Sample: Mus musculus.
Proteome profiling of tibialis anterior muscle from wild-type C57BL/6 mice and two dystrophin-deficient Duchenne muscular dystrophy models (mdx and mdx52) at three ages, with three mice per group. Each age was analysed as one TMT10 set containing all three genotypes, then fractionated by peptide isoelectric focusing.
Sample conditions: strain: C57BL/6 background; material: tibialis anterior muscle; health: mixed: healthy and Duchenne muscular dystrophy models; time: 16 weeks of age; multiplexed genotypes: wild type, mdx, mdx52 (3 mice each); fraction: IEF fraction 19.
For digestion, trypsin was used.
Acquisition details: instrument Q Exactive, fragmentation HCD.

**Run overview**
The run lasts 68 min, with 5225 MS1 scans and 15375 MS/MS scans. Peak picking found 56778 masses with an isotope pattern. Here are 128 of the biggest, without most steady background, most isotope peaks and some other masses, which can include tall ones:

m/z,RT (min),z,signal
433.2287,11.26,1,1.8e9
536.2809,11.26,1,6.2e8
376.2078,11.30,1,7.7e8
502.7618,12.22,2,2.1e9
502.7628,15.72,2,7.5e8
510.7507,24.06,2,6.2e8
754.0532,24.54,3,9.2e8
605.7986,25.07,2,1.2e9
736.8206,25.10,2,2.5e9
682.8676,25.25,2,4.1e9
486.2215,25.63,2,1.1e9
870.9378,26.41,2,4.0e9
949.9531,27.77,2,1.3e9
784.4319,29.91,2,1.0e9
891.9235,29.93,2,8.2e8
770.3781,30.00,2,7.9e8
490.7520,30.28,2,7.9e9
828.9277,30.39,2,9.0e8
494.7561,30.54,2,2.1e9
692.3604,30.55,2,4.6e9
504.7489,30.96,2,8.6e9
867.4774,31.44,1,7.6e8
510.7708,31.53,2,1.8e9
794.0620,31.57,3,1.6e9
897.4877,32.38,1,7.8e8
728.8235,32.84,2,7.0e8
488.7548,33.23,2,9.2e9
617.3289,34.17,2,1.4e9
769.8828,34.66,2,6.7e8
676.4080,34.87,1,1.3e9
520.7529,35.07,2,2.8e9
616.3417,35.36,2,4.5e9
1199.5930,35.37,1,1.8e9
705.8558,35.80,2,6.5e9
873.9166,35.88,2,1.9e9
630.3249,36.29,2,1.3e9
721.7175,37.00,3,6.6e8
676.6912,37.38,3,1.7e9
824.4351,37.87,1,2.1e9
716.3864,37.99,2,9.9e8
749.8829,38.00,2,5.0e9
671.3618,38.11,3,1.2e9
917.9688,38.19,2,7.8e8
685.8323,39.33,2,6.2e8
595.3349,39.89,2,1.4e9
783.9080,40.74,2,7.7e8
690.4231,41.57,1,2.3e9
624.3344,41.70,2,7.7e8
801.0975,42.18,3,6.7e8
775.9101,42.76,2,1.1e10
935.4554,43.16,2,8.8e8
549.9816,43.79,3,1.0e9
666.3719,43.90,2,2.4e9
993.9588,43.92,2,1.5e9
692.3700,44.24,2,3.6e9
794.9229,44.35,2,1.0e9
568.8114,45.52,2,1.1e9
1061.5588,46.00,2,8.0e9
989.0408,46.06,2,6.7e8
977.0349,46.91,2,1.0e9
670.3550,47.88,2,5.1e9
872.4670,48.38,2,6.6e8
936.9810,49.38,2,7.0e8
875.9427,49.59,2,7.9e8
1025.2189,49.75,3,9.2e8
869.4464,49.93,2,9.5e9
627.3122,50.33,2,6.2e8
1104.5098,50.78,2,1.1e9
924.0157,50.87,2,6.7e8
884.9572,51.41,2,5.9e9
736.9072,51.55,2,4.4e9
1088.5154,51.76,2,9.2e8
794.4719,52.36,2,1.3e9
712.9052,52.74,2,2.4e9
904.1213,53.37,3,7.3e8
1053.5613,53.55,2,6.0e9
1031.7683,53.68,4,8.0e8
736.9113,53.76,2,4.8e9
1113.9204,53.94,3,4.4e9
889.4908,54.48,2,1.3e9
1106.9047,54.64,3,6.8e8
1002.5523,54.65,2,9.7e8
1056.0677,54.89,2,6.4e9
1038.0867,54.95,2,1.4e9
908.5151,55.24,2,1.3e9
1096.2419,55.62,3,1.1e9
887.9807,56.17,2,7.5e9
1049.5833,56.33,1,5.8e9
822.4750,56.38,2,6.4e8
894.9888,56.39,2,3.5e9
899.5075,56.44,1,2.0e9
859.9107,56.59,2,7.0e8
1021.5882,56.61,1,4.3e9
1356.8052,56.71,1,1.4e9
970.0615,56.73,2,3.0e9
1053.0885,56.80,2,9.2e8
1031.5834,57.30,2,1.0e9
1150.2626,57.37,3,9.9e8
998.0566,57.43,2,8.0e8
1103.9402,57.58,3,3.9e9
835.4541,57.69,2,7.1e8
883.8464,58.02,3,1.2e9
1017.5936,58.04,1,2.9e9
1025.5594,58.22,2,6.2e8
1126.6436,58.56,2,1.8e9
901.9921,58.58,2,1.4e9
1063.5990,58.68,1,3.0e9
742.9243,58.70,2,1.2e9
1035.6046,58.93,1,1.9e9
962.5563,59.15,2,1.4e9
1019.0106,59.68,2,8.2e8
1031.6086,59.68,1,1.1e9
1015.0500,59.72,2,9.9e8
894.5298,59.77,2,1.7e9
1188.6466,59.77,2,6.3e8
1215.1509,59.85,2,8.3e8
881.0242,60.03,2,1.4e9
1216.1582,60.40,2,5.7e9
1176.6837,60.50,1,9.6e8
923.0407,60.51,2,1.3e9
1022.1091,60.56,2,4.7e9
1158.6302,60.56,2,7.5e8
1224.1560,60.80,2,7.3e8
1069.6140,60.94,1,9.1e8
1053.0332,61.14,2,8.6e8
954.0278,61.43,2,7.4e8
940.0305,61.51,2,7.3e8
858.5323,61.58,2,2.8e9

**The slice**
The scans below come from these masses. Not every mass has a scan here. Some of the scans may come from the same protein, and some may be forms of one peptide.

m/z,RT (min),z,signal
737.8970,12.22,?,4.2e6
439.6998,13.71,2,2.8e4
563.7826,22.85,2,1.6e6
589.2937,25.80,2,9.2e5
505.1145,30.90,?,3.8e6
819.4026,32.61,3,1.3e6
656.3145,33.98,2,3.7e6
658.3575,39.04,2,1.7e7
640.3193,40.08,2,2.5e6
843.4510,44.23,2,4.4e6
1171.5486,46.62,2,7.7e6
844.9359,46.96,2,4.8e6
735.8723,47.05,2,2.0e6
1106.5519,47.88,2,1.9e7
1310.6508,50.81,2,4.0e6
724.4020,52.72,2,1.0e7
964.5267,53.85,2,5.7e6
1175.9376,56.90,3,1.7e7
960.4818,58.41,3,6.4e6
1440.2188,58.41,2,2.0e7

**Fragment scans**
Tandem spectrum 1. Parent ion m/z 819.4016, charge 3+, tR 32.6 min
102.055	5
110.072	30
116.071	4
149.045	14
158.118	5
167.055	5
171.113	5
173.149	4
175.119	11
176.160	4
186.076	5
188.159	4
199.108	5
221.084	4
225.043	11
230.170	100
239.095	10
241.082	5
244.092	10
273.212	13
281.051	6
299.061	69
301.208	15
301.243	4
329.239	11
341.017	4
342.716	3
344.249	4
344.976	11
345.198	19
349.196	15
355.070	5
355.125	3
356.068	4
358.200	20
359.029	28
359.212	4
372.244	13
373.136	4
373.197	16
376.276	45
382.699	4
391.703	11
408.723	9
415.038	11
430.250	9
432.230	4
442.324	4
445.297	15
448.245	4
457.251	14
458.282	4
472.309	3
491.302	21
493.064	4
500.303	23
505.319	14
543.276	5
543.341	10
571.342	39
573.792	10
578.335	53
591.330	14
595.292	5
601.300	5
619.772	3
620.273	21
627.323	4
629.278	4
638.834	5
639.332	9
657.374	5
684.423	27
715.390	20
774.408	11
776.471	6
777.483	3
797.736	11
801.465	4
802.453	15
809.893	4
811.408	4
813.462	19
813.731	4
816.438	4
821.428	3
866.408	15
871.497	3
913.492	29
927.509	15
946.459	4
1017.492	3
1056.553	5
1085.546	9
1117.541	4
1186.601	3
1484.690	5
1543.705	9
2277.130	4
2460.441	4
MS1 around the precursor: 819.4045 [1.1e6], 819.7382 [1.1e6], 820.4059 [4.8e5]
Rank 1: [+229.1629]-AAQALEGGEEADGDPTHSK[+229.1629]D
Estimated confidence: 0.99
Assigned peaks:
491.302  y2
578.335  y3
715.390  y4
358.200  y4(2+)
816.438  y5
408.723  y5(2+)
913.492  y6
457.251  y6(2+)
1085.546  y8
543.276  y8(2+)
301.208  b1
372.244  b2
500.303  b3
571.342  b4
684.423  b5
813.462  b6
927.509  b8
1056.553  b9
1543.705  b14
349.196  y4-18(2+)
448.245  y6-18(2+)
273.212  a1
344.249  a2
472.309  a3
543.341  a4
813.731  prec-17(3+)
244.092  internal-EGG
373.136  internal-EGGE
102.055  immonium E
110.072  immonium H
230.170  intact tag

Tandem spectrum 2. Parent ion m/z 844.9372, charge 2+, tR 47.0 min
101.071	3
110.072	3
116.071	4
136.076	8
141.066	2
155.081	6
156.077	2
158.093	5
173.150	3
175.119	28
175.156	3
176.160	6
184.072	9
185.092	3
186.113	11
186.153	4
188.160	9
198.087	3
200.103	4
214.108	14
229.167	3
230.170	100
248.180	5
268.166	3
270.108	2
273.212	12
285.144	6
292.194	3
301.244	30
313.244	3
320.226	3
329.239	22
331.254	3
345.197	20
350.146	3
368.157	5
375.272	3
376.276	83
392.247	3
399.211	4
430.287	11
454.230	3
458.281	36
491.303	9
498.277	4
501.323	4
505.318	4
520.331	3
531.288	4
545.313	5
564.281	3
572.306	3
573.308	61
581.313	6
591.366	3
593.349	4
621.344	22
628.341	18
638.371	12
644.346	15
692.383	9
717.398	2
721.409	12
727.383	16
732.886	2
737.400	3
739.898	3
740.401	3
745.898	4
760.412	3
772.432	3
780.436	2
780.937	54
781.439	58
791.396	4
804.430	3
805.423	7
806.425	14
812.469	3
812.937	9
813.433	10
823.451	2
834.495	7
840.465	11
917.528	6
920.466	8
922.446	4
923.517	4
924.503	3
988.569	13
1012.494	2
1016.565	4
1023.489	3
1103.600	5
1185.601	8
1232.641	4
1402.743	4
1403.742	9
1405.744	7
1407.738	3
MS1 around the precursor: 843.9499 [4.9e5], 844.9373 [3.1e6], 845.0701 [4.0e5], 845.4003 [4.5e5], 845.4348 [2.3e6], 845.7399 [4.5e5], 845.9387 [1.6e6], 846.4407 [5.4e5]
Rank 1: [+229.1629]-VEDAM[+15.9949]LM[+15.9949]FDK[+229.1629]
Estimated confidence: 0.99
Assigned peaks:
376.276  y1
491.303  y2
638.371  y3
329.239  b1
458.281  b2
573.308  b3
644.346  b4
621.344  y3-17
721.409  y4-64
834.495  y5-64
727.383  b5-64
840.465  b6-64
301.244  a1
430.287  a2
545.313  a3
812.937  prec-64(2+)
230.170  intact tag
813.433  prec-64(2+) iso1

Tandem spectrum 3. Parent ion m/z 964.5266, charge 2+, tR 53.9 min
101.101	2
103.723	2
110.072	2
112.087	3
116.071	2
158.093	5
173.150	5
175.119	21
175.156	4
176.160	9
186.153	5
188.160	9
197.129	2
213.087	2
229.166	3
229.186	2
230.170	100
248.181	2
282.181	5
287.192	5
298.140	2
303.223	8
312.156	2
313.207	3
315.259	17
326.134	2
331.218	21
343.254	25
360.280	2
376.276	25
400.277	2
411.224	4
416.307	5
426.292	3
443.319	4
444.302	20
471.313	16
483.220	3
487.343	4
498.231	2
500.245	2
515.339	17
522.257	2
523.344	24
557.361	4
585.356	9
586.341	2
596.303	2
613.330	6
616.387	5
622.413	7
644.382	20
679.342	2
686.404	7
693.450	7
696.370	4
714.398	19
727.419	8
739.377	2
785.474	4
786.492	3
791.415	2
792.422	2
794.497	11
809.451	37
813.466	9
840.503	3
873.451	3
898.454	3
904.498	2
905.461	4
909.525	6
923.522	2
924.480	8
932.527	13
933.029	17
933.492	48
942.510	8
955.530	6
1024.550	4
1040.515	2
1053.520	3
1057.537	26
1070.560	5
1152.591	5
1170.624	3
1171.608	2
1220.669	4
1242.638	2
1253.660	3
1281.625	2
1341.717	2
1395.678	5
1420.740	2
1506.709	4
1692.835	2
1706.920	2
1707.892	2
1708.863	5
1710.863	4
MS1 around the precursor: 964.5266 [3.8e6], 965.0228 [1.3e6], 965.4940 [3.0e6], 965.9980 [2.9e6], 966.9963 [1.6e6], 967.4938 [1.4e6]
Rank 1: [+229.1629]-TLAEM[+15.9949]IDDTAVFK[+229.1629]
Estimated confidence: 0.99
Assigned peaks:
376.276  y1
523.344  y2
622.413  y3
693.450  y4
794.497  y5
909.525  y6
1024.550  y7
331.218  b1
444.302  b2
515.339  b3
644.382  b4
791.415  b5
904.498  b6
1220.669  y9-64
426.292  b2-18
727.419  b5-64
840.503  b6-64
1070.560  b8-64
1171.608  b9-64
1242.638  b10-64
1341.717  b11-64
303.223  a1
416.307  a2
487.343  a3
616.387  a4
932.527  prec-64(2+)
955.530  prec-18(2+)
230.170  intact tag
933.029  prec-64(2+) iso1

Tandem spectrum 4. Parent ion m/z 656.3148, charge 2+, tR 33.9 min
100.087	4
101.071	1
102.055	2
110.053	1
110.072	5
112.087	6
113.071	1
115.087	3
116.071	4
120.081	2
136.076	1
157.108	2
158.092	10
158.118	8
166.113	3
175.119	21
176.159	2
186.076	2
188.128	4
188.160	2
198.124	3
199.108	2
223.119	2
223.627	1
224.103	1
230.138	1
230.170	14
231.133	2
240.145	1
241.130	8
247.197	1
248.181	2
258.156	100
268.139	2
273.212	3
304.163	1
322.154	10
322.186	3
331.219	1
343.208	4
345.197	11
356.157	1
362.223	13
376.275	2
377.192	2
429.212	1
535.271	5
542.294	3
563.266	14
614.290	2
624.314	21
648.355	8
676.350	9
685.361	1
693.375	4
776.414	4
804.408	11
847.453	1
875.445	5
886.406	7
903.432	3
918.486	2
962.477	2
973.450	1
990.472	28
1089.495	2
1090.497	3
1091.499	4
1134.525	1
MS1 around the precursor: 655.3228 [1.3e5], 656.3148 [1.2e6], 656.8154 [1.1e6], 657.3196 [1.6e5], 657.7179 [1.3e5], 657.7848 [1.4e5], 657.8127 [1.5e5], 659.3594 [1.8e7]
Rank 1: [+229.1629]-DW[+31.9898]LQADM[+15.9949]R
Estimated confidence: 0.90
Assigned peaks:
175.119  y1
322.154  y2
345.197  b1
563.266  b2
676.350  b3
804.408  b4
875.445  b5
990.472  b6
157.108  y1-18
158.092  y1-17
258.156  y2-64
685.361  y6-64
903.432  y7-64
973.450  b6-17
535.271  a2
648.355  a3
776.414  a4
847.453  a5
962.477  a6
624.314  prec-64(2+)
101.071  immonium Q
112.087  immonium R-17
230.170  intact tag

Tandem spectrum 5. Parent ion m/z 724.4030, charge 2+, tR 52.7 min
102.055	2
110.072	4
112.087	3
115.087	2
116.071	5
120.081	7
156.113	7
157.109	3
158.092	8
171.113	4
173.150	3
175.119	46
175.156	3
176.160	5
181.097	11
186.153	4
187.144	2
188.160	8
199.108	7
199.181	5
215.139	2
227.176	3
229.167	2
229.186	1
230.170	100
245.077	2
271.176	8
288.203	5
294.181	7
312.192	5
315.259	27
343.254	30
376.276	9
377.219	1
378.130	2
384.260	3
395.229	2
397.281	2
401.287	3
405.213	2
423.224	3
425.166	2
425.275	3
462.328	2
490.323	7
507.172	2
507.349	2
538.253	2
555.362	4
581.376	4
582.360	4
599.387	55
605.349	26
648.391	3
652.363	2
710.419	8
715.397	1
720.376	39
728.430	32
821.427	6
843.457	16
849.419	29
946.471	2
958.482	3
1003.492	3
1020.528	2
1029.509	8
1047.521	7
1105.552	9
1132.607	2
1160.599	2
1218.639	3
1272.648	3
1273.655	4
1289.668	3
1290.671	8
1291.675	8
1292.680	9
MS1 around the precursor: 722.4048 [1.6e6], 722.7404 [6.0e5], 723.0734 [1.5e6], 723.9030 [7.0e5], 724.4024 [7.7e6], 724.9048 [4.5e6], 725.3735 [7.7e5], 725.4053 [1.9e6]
Rank 1: [+229.1629]-IFDDEPTIIR
Estimated confidence: 0.99
Assigned peaks:
175.119  y1
288.203  y2
401.287  y3
599.387  y5
728.430  y6
843.457  y7
958.482  y8
1105.552  y9
343.254  b1
490.323  b2
605.349  b3
720.376  b4
849.419  b5
946.471  b6
1047.521  b7
1160.599  b8
157.109  y1-18
158.092  y1-17
271.176  y2-17
384.260  y3-17
581.376  y5-18
582.360  y5-17
710.419  y6-18
1029.509  b7-18
315.259  a1
462.328  a2
821.427  a5
1132.607  a8
715.397  prec-18(2+)
171.113  internal-PT-28
181.097  internal-PT-18
187.144  internal-TI-28
199.108  internal-PT
199.181  internal-II-28
215.139  internal-TI
227.176  internal-II
245.077  internal-DE
294.181  internal-PTI-18
312.192  internal-PTI
378.130  internal-FDD
425.275  internal-PTII
507.172  internal-FDDE
102.055  immonium E
112.087  immonium R-17
120.081  immonium F
230.170  intact tag

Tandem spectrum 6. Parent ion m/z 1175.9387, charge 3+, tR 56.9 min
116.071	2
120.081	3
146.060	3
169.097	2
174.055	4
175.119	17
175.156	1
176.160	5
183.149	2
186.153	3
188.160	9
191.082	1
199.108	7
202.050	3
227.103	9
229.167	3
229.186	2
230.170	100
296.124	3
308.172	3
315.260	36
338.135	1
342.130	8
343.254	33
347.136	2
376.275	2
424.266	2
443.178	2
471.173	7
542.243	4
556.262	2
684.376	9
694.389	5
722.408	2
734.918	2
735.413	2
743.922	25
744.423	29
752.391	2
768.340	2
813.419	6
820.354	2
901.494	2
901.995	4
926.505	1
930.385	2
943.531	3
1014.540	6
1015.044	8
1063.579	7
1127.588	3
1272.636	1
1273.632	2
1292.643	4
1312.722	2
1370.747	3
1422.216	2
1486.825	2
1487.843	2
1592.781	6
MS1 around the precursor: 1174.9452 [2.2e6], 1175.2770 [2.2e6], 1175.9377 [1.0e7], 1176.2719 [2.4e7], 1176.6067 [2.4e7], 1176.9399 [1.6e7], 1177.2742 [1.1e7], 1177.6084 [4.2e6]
Rank 1: [+229.1629]-IPEDEIW[+31.9898]QPEPESLDVPARPITSTFLER
Estimated confidence: 0.40
Assigned peaks:
175.119  y1
752.391  y6
1063.579  y9
694.389  y12(2+)
1486.825  y13
743.922  y13(2+)
901.494  y16(2+)
1014.540  y18(2+)
1127.588  y20(2+)
343.254  b1
684.376  b4
813.419  b5
926.505  b6
1272.636  b8
1370.747  y12-17
734.918  y13-18(2+)
735.413  y13-17(2+)
1422.216  b23-18(2+)
315.260  a1
342.130  internal-PED
424.266  internal-VPAR
443.178  internal-EPES
471.173  internal-PEDE
542.243  internal-PESLD
120.081  immonium F
230.170  intact tag
744.423  y13(2+) iso1
901.995  y16(2+) iso1
1015.044  y18(2+) iso1

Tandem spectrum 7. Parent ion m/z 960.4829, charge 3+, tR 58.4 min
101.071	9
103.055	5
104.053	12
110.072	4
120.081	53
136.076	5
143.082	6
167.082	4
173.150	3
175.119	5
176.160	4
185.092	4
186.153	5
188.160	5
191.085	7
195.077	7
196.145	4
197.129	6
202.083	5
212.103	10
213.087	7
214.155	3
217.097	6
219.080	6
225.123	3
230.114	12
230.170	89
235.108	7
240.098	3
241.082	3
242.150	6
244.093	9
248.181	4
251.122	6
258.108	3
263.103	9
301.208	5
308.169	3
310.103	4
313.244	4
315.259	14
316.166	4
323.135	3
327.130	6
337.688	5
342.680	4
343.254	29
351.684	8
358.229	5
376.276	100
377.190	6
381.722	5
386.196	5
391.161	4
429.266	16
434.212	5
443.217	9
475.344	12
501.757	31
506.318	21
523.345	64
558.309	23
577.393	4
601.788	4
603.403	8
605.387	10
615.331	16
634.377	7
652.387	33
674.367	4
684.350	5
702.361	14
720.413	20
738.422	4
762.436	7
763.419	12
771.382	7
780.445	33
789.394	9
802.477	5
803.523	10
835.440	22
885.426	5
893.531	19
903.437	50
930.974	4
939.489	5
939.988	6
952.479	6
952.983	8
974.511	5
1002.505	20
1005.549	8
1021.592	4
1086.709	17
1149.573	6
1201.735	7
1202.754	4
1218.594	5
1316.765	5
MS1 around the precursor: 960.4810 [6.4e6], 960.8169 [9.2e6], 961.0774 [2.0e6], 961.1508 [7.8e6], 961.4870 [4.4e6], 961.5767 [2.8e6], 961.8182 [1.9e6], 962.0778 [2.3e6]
Rank 1: [+229.1629]-AGAEGSSNVFSMFDQTQIQEFK[+229.1629]
Estimated confidence: 0.99
Assigned peaks:
376.276  y1
523.345  y2
652.387  y3
780.445  y4
893.531  y5
1021.592  y6
301.208  b1
358.229  b2
429.266  b3
558.309  b4
615.331  b5
702.361  b6
789.394  b7
903.437  b8
1002.505  b9
1149.573  b10
506.318  y2-17
634.377  y3-18
762.436  y4-18
763.419  y4-17
381.722  y4-18(2+)
684.350  b6-18
771.382  b7-18
885.426  b8-18
1218.594  b11-18
674.367  a6
974.511  a9
191.085  internal-SM-28
202.083  internal-SN
212.103  internal-QT-18
214.155  internal-QI-28
217.097  internal-FS-18
219.080  internal-SM
230.114  internal-QT
235.108  internal-FS
240.098  internal-QE-18
242.150  internal-QI
244.093  internal-DQ
258.108  internal-QE
263.103  internal-FD
391.161  internal-FDQ
101.071  immonium Q
104.053  immonium M
120.081  immonium F
230.170  intact tag

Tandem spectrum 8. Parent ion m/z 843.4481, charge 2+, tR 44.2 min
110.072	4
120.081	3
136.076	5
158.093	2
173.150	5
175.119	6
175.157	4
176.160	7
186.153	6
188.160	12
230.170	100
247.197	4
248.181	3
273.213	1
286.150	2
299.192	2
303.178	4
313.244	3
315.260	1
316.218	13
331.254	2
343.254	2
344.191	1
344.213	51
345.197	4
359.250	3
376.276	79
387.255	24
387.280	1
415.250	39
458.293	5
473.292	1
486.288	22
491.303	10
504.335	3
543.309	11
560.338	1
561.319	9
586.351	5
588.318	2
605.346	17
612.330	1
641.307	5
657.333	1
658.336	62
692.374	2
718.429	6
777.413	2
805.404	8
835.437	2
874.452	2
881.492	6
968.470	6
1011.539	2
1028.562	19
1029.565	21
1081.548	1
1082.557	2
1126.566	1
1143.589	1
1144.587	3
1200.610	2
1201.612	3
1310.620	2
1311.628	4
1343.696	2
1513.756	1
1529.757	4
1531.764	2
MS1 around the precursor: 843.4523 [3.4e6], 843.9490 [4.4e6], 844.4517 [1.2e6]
Rank 1: [+229.1629]-NAAGN[+0.9840]FYINDK[+229.1629]
Estimated confidence: 0.99
Assigned peaks:
376.276  y1
491.303  y2
605.346  y3
718.429  y4
881.492  y5
1028.562  y6
1143.589  y7
1200.610  y8
344.213  b1
415.250  b2
486.288  b3
543.309  b4
658.336  b5
805.404  b6
968.470  b7
1081.548  b8
1310.620  b10
359.250  y1-17
473.292  y2-18
588.318  y3-17
1011.539  y6-17
1126.566  y7-17
641.307  b5-17
316.218  a1
387.255  a2
458.293  a3
777.413  a6
120.081  immonium F
136.076  immonium Y
230.170  intact tag
1029.565  y6 iso1
1201.612  y8 iso1

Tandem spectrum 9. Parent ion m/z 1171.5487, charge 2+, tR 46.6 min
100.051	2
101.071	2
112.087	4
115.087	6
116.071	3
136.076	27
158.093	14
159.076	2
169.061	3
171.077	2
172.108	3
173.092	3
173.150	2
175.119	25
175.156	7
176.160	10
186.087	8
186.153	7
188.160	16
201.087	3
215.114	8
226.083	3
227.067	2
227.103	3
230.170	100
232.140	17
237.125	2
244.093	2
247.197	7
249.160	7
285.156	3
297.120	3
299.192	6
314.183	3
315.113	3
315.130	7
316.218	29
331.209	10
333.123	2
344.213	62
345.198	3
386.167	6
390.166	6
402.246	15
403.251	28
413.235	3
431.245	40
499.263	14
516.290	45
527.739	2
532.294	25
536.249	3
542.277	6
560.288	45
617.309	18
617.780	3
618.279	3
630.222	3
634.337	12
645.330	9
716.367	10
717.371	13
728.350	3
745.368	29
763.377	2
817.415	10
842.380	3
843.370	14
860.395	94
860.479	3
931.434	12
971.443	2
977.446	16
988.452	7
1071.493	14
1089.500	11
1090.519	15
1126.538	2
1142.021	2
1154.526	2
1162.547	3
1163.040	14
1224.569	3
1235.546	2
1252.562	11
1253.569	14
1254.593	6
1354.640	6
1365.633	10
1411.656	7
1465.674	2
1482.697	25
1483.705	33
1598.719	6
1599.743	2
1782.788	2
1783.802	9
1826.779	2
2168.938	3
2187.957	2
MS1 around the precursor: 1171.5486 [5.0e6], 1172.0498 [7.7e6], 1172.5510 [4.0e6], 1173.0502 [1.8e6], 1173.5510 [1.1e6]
Rank 1: [+229.1629]-NSEGQDAGTYIC[+57.0215]TAENAVGR
Estimated confidence: 0.99
Assigned peaks:
175.119  y1
232.140  y2
331.209  y3
402.246  y4
516.290  y5
645.330  y6
716.367  y7
817.415  y8
977.446  y9
1090.519  y10
1354.640  y12
1411.656  y13
1482.697  y14
344.213  b1
431.245  b2
560.288  b3
617.309  b4
745.368  b5
860.395  b6
931.434  b7
988.452  b8
1089.500  b9
1252.562  b10
1365.633  b11
158.093  y1-17
215.114  y2-17
314.183  y3-17
499.263  y5-17
1465.674  y14-17
413.235  b2-18
542.277  b3-18
842.380  b6-18
843.370  b6-17
1071.493  b9-18
1235.546  b10-17
316.218  a1
403.251  a2
532.294  a3
717.371  a5
1224.569  a10
1162.547  prec-18(2+)
1163.040  prec-17(2+)
159.076  internal-GT
173.092  internal-TA
186.087  internal-GQ
201.087  internal-AE
244.093  internal-QD
285.156  internal-NAV
297.120  internal-EGQ-18
315.113  internal-C[+57.0215]TA-18
315.130  internal-EGQ
333.123  internal-C[+57.0215]TA
386.167  internal-AENA
101.071  immonium Q
112.087  immonium R-17
136.076  immonium Y
230.170  intact tag
1253.569  b10 iso1
1483.705  y14 iso1

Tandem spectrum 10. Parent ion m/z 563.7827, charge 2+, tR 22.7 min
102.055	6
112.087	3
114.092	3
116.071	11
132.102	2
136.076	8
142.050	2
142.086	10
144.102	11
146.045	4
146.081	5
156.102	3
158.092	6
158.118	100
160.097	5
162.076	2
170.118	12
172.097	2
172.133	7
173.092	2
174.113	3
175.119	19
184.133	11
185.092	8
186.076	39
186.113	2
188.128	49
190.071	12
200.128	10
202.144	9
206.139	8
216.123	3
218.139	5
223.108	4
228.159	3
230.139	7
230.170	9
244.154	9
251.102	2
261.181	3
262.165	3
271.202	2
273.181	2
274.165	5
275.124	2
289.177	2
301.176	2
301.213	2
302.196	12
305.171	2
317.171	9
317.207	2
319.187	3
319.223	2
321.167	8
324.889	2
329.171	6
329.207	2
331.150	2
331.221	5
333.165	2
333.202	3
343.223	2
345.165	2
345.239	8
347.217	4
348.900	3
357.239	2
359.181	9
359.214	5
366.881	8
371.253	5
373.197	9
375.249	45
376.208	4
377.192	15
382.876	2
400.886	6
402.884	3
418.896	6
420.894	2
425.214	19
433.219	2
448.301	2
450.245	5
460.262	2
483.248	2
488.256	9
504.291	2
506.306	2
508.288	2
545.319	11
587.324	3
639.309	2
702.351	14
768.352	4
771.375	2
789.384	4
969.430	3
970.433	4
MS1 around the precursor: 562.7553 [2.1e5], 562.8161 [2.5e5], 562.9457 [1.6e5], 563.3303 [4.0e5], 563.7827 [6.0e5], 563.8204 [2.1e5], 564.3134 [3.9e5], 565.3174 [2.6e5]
Rank 1: [+229.1629]-EEVDSYR
Estimated confidence: 0.90
Assigned peaks:
175.119  y1
425.214  y3
639.309  y5
768.352  y6
359.214  b1
488.256  b2
587.324  b3
702.351  b4
789.384  b5
158.092  y1-17
771.375  b5-18
331.221  a1
460.262  a2
102.055  immonium E
112.087  immonium R-17
136.076  immonium Y
230.170  intact tag

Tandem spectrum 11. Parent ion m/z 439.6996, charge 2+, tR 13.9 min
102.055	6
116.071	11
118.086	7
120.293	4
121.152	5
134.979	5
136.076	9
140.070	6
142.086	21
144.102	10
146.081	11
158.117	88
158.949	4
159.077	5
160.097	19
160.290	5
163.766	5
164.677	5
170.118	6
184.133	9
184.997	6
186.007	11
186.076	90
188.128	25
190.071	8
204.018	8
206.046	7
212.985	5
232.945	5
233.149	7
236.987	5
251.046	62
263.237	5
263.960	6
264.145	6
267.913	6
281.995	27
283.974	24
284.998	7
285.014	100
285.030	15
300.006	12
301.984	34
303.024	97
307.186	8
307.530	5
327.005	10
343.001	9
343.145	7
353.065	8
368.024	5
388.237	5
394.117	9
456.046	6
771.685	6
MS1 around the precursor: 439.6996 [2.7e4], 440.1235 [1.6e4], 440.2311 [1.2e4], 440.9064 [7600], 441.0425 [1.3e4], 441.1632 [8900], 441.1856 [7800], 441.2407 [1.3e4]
Rank 1: no peptide assigned

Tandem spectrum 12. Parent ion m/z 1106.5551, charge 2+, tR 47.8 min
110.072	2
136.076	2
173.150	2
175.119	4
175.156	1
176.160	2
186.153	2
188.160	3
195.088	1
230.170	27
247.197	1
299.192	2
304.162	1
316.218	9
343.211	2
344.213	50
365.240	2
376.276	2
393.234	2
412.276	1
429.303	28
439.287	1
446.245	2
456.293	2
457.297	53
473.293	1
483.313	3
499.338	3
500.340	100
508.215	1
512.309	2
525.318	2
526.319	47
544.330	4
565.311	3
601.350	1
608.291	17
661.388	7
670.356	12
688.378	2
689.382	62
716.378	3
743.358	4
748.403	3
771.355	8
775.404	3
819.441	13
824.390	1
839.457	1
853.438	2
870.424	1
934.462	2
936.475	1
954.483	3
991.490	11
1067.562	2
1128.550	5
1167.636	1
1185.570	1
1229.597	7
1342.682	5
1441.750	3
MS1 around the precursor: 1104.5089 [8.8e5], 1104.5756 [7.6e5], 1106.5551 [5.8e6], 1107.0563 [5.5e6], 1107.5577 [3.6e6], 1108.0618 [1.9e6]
Rank 1: [+229.1629]-NIC[+47.9847]YVITHGDAK[+229.1629]DQE
Estimated confidence: 0.90
Assigned peaks:
748.403  y4
819.441  y5
934.462  y6
991.490  y7
1128.550  y8
1229.597  y9
1342.682  y10
1441.750  y11
344.213  b1
457.297  b2
608.291  b3
771.355  b4
870.424  b5
439.287  b2-18
316.218  a1
429.303  a2
743.358  a4
544.330  internal-DAK[+229.1629]
601.350  internal-K[+229.1629]DQ
110.072  immonium H
136.076  immonium Y
230.170  intact tag

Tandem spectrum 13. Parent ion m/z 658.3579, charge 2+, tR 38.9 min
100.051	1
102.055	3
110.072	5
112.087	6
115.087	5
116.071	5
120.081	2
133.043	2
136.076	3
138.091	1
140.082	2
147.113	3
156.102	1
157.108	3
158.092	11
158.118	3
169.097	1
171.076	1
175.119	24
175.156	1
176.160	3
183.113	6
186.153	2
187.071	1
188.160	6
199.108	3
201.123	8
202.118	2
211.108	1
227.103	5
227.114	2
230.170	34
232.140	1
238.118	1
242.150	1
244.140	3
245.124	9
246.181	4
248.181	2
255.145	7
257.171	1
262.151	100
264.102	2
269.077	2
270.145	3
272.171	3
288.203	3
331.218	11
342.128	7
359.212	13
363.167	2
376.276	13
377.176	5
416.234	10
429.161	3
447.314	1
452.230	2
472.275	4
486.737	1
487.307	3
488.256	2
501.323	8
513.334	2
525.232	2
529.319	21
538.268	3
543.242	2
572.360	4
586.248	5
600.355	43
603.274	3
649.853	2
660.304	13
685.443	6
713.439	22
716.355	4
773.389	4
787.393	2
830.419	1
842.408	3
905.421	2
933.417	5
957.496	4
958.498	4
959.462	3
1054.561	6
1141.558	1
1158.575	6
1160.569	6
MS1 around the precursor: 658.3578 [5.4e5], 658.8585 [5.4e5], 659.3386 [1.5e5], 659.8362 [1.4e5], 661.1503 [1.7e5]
Rank 1: [+229.1629]-EGLALPEDSR
Estimated confidence: 0.99
Assigned peaks:
175.119  y1
262.151  y2
377.176  y3
603.274  y5
716.355  y6
787.393  y7
957.496  y9
359.212  b1
416.234  b2
529.319  b3
600.355  b4
713.439  b5
1054.561  b8
157.108  y1-18
158.092  y1-17
244.140  y2-18
245.124  y2-17
586.248  y5-17
331.218  a1
501.323  a3
572.360  a4
685.443  a5
199.108  internal-PE-28
227.103  internal-PE
242.150  internal-GLA
342.128  internal-PED
429.161  internal-PEDS
102.055  immonium E
112.087  immonium R-17
230.170  intact tag
958.498  y9 iso1

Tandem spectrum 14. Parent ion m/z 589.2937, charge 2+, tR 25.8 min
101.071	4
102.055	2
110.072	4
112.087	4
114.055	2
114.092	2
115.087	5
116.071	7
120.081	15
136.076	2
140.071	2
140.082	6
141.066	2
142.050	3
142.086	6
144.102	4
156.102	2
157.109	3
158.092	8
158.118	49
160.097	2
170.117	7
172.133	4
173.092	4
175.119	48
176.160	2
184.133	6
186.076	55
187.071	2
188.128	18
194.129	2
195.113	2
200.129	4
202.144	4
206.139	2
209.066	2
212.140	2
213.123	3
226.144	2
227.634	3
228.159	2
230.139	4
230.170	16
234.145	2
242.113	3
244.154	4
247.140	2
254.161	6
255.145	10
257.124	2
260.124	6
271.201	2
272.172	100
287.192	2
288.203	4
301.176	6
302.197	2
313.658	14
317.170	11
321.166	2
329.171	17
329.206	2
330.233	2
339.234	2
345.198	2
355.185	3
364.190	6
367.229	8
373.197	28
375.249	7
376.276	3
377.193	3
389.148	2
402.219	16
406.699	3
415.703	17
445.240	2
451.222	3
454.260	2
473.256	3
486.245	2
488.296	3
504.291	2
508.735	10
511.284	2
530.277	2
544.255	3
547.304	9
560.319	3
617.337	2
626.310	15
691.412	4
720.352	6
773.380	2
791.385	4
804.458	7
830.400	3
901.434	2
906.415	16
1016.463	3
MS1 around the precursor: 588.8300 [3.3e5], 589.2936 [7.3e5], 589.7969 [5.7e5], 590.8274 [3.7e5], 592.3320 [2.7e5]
Rank 1: [+229.1629]-GDAGW[+3.9949]ADPR
Estimated confidence: 0.90
Assigned peaks:
175.119  y1
272.172  y2
287.192  b1
402.219  b2
473.256  b3
530.277  b4
720.352  b5
791.385  b6
906.415  b7
157.109  y1-18
158.092  y1-17
254.161  y2-18
255.145  y2-17
773.380  b6-18
112.087  immonium R-17
230.170  intact tag

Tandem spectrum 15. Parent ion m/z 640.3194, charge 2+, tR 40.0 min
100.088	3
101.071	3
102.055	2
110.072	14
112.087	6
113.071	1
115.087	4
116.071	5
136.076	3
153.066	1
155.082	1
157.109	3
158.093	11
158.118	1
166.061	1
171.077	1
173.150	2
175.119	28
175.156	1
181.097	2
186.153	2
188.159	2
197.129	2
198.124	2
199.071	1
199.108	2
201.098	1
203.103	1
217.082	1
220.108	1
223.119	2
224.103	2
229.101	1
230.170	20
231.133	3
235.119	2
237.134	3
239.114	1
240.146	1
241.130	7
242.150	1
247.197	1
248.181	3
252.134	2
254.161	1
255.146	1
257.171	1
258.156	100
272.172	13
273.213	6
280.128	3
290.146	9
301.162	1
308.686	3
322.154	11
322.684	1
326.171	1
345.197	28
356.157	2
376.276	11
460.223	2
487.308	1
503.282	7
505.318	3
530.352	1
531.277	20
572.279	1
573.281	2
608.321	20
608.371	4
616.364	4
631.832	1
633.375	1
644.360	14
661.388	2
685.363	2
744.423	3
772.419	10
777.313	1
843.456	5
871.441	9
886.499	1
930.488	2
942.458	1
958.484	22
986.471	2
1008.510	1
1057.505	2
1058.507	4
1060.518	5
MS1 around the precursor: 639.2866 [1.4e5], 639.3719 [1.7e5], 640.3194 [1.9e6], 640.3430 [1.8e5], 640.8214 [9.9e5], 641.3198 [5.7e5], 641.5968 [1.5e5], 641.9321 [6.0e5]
Compared with scan 4, the neutral mass is about 31.99 Da lighter. Shared peaks include scan 4's b1, y1 and y2. Moved by the same mass: that scan's b2 to 531.277, b3 to 644.360, b4 to 772.419, b5 to 843.456, b6 to 958.484.
Rank 1: [+229.1629]-DWLQADM[+15.9949]R
Estimated confidence: 0.99
Assigned peaks:
175.119  y1
322.154  y2
345.197  b1
531.277  b2
644.360  b3
772.419  b4
843.456  b5
958.484  b6
157.109  y1-18
158.093  y1-17
258.156  y2-64
572.279  y5-64
685.363  y6-64
871.441  y7-64
503.282  a2
616.364  a3
744.423  a4
930.488  a6
608.321  prec-64(2+)
101.071  immonium Q
112.087  immonium R-17
230.170  intact tag

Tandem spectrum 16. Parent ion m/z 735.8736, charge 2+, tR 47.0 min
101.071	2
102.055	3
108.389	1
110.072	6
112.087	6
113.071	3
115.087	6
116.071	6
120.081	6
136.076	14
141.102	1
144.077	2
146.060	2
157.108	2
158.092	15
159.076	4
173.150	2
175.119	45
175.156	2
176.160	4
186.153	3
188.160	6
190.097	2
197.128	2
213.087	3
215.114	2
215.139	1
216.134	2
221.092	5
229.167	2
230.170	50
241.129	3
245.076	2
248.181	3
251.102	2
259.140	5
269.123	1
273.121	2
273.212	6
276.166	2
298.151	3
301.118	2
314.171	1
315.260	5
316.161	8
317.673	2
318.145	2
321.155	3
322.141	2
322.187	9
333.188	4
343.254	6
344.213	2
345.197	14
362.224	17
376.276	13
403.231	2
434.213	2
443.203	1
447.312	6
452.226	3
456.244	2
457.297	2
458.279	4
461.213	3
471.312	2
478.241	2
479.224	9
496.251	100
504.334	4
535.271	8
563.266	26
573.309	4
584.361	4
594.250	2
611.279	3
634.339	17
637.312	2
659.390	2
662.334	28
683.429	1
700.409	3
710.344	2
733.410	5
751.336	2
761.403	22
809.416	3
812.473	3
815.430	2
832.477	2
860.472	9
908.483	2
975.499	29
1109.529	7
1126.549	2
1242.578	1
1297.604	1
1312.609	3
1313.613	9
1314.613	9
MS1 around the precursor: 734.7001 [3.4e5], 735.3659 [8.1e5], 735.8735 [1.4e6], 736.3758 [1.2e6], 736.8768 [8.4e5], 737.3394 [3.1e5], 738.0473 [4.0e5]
Rank 1: [+229.1629]-DW[+31.9898]VVVDYGTR
Estimated confidence: 0.90
Assigned peaks:
175.119  y1
276.166  y2
333.188  y3
496.251  y4
611.279  y5
710.344  y6
809.416  y7
908.483  y8
1126.549  y9
345.197  b1
563.266  b2
662.334  b3
761.403  b4
860.472  b5
975.499  b6
157.108  y1-18
158.092  y1-17
259.140  y2-17
316.161  y3-17
478.241  y4-18
479.224  y4-17
594.250  y5-17
1109.529  y9-17
535.271  a2
634.339  a3
733.410  a4
832.477  a5
159.076  internal-GT
221.092  internal-YG
314.171  internal-VVD
318.145  internal-W[+31.9898]V
322.141  internal-YGT
112.087  immonium R-17
136.076  immonium Y
230.170  intact tag

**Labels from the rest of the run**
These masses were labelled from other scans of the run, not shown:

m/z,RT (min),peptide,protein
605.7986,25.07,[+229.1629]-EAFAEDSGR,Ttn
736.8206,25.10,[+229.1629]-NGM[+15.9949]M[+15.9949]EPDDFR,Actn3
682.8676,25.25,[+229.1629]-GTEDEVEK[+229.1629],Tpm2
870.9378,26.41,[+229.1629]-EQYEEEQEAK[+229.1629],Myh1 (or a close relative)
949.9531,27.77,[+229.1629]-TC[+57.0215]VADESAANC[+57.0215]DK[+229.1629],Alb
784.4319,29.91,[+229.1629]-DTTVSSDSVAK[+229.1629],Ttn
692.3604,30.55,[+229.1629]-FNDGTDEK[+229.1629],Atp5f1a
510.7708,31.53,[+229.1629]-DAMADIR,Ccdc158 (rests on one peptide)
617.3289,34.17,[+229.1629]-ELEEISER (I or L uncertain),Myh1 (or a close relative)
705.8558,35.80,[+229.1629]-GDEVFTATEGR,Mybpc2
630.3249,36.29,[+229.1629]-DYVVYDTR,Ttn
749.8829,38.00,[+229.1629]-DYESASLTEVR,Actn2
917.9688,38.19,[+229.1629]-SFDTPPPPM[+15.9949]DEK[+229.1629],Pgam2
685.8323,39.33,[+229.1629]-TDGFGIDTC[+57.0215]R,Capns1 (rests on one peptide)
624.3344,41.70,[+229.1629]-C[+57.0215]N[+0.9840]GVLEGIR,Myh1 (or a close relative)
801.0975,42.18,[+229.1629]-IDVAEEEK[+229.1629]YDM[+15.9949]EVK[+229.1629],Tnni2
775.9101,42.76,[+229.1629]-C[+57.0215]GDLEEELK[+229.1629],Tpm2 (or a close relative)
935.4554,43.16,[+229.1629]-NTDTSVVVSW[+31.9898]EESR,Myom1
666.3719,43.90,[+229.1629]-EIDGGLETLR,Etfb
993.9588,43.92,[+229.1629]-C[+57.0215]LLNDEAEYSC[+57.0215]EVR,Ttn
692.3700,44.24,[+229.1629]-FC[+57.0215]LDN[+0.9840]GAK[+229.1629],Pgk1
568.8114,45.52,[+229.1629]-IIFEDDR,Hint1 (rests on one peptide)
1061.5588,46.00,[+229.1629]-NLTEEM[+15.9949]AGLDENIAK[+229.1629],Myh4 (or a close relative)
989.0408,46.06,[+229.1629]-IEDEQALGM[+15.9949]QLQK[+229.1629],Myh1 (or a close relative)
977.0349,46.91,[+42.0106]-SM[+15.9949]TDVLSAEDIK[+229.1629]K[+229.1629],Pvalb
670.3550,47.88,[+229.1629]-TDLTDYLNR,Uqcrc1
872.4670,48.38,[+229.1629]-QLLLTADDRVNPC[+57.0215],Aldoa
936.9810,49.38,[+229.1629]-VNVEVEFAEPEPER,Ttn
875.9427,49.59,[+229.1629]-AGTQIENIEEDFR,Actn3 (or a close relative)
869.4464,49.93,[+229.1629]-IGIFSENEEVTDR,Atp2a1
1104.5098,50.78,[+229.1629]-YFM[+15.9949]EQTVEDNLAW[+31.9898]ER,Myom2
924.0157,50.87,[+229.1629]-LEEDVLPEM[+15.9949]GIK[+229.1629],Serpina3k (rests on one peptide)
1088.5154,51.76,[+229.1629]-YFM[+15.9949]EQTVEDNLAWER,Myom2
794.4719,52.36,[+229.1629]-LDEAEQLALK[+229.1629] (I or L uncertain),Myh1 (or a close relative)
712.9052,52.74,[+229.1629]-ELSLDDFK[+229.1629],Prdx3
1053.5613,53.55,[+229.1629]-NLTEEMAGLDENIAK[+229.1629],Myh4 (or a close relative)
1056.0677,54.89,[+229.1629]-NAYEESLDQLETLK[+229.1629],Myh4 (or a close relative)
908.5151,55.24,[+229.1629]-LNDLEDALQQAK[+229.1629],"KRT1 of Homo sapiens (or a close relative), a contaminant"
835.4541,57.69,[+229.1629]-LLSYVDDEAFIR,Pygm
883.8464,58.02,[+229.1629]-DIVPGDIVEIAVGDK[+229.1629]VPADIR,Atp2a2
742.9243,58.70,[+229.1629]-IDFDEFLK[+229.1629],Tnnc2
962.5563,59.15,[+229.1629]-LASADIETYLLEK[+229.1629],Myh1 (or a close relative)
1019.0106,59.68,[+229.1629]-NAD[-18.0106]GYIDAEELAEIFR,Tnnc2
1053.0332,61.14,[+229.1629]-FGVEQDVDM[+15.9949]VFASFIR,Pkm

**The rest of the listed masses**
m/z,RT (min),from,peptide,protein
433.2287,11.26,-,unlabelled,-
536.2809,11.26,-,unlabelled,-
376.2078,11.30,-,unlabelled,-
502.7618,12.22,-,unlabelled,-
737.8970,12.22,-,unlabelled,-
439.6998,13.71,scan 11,unlabelled,-
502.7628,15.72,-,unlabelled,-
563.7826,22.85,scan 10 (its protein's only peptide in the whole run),[+229.1629]-EEVDSYR,Acacb (rests on one peptide)
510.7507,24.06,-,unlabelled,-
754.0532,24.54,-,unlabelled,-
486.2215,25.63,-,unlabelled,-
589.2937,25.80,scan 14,[+229.1629]-GDAGW[+3.9949]ADPR,Ikbip
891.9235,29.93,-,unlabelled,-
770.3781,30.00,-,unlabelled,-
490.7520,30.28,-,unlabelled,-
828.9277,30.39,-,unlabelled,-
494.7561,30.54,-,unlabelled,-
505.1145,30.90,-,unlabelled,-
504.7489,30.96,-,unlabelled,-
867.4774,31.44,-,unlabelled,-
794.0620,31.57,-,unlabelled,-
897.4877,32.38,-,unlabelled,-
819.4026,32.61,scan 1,[+229.1629]-AAQALEGGEEADGDPTHSK[+229.1629]D,Scn4a
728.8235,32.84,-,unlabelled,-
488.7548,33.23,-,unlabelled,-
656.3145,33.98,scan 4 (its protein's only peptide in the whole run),[+229.1629]-DW[+31.9898]LQADM[+15.9949]R,Slc12a2 (rests on one peptide)
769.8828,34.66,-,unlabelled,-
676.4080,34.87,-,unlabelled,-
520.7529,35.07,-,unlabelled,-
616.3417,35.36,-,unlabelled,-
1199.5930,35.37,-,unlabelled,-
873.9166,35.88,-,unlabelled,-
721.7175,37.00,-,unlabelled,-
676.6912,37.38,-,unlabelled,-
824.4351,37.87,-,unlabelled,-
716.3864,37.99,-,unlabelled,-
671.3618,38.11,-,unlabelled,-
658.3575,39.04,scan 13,[+229.1629]-EGLALPEDSR,Hmcn2
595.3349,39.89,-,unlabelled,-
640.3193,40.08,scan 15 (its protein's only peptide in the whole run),[+229.1629]-DWLQADM[+15.9949]R,Slc12a2 (rests on one peptide)
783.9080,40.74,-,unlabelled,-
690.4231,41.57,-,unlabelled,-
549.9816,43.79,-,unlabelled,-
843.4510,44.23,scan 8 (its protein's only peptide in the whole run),[+229.1629]-NAAGN[+0.9840]FYINDK[+229.1629],Aldh4a1 (rests on one peptide)
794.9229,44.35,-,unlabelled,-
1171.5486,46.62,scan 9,[+229.1629]-NSEGQDAGTYIC[+57.0215]TAENAVGR,Hmcn2
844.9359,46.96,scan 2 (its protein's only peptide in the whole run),[+229.1629]-VEDAM[+15.9949]LM[+15.9949]FDK[+229.1629],Msi2 (rests on one peptide)
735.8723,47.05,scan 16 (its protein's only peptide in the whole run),[+229.1629]-DW[+31.9898]VVVDYGTR,Man2a1 (rests on one peptide)
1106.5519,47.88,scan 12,[+229.1629]-NIC[+47.9847]YVITHGDAK[+229.1629]DQE,Myl11
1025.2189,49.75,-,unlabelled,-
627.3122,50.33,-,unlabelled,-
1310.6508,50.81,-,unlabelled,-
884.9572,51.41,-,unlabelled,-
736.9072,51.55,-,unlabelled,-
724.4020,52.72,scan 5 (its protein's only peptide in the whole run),[+229.1629]-IFDDEPTIIR,Cmpk2 (rests on one peptide)
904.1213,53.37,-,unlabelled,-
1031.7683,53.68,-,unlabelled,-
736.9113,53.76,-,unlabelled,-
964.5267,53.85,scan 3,[+229.1629]-TLAEM[+15.9949]IDDTAVFK[+229.1629],Ikbip
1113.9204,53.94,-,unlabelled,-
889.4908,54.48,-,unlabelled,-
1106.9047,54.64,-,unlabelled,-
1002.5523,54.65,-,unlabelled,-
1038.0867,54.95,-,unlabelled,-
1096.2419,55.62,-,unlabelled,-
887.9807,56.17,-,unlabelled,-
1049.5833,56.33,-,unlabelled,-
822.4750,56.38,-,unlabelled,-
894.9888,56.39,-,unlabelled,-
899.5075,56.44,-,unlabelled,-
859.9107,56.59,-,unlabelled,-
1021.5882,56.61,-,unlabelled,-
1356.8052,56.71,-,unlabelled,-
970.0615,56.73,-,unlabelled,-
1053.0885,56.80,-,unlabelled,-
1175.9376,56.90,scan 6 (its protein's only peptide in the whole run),[+229.1629]-IPEDEIW[+31.9898]QPEPESLDVPARPITSTFLER (only a guess),"Maob, if the peptide is right (rests on one peptide)"
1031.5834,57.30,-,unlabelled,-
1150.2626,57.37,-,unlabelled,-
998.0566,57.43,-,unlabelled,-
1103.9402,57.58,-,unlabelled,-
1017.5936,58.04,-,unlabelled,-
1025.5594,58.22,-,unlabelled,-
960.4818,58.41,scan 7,[+229.1629]-AGAEGSSNVFSMFDQTQIQEFK[+229.1629],Myl11
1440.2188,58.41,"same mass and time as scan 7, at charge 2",[+229.1629]-AGAEGSSNVFSMFDQTQIQEFK[+229.1629],Myl11
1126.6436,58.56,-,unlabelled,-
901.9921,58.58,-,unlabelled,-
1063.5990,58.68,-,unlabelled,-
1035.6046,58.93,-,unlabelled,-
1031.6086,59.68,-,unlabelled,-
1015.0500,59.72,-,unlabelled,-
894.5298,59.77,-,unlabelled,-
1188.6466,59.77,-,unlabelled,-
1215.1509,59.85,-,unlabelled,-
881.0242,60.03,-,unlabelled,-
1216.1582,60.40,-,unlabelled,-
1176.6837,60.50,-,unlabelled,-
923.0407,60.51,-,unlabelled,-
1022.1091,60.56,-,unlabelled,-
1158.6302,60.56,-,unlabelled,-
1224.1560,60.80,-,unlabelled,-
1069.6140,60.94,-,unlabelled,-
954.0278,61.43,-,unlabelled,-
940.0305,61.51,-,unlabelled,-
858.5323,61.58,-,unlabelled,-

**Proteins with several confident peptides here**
- Scans 3 and 14: 2 peptides of Inhibitor of nuclear factor kappa-B kinase-interacting protein (Ikbip, Q9DBZ1). These scans cover residues 33-41 and 159-171 of its 373 residues.
- Scans 7 and 12: 2 peptides of Myosin regulatory light chain 11 (Myl11, P97457). These scans cover residues 10-31 and 155-169 of its 169 residues.
- Scans 9 and 13: 2 peptides of Hemicentin-2 (Hmcn2, A2AJ76). These scans cover residues 645-654 and 4131-4150 of its 5100 residues.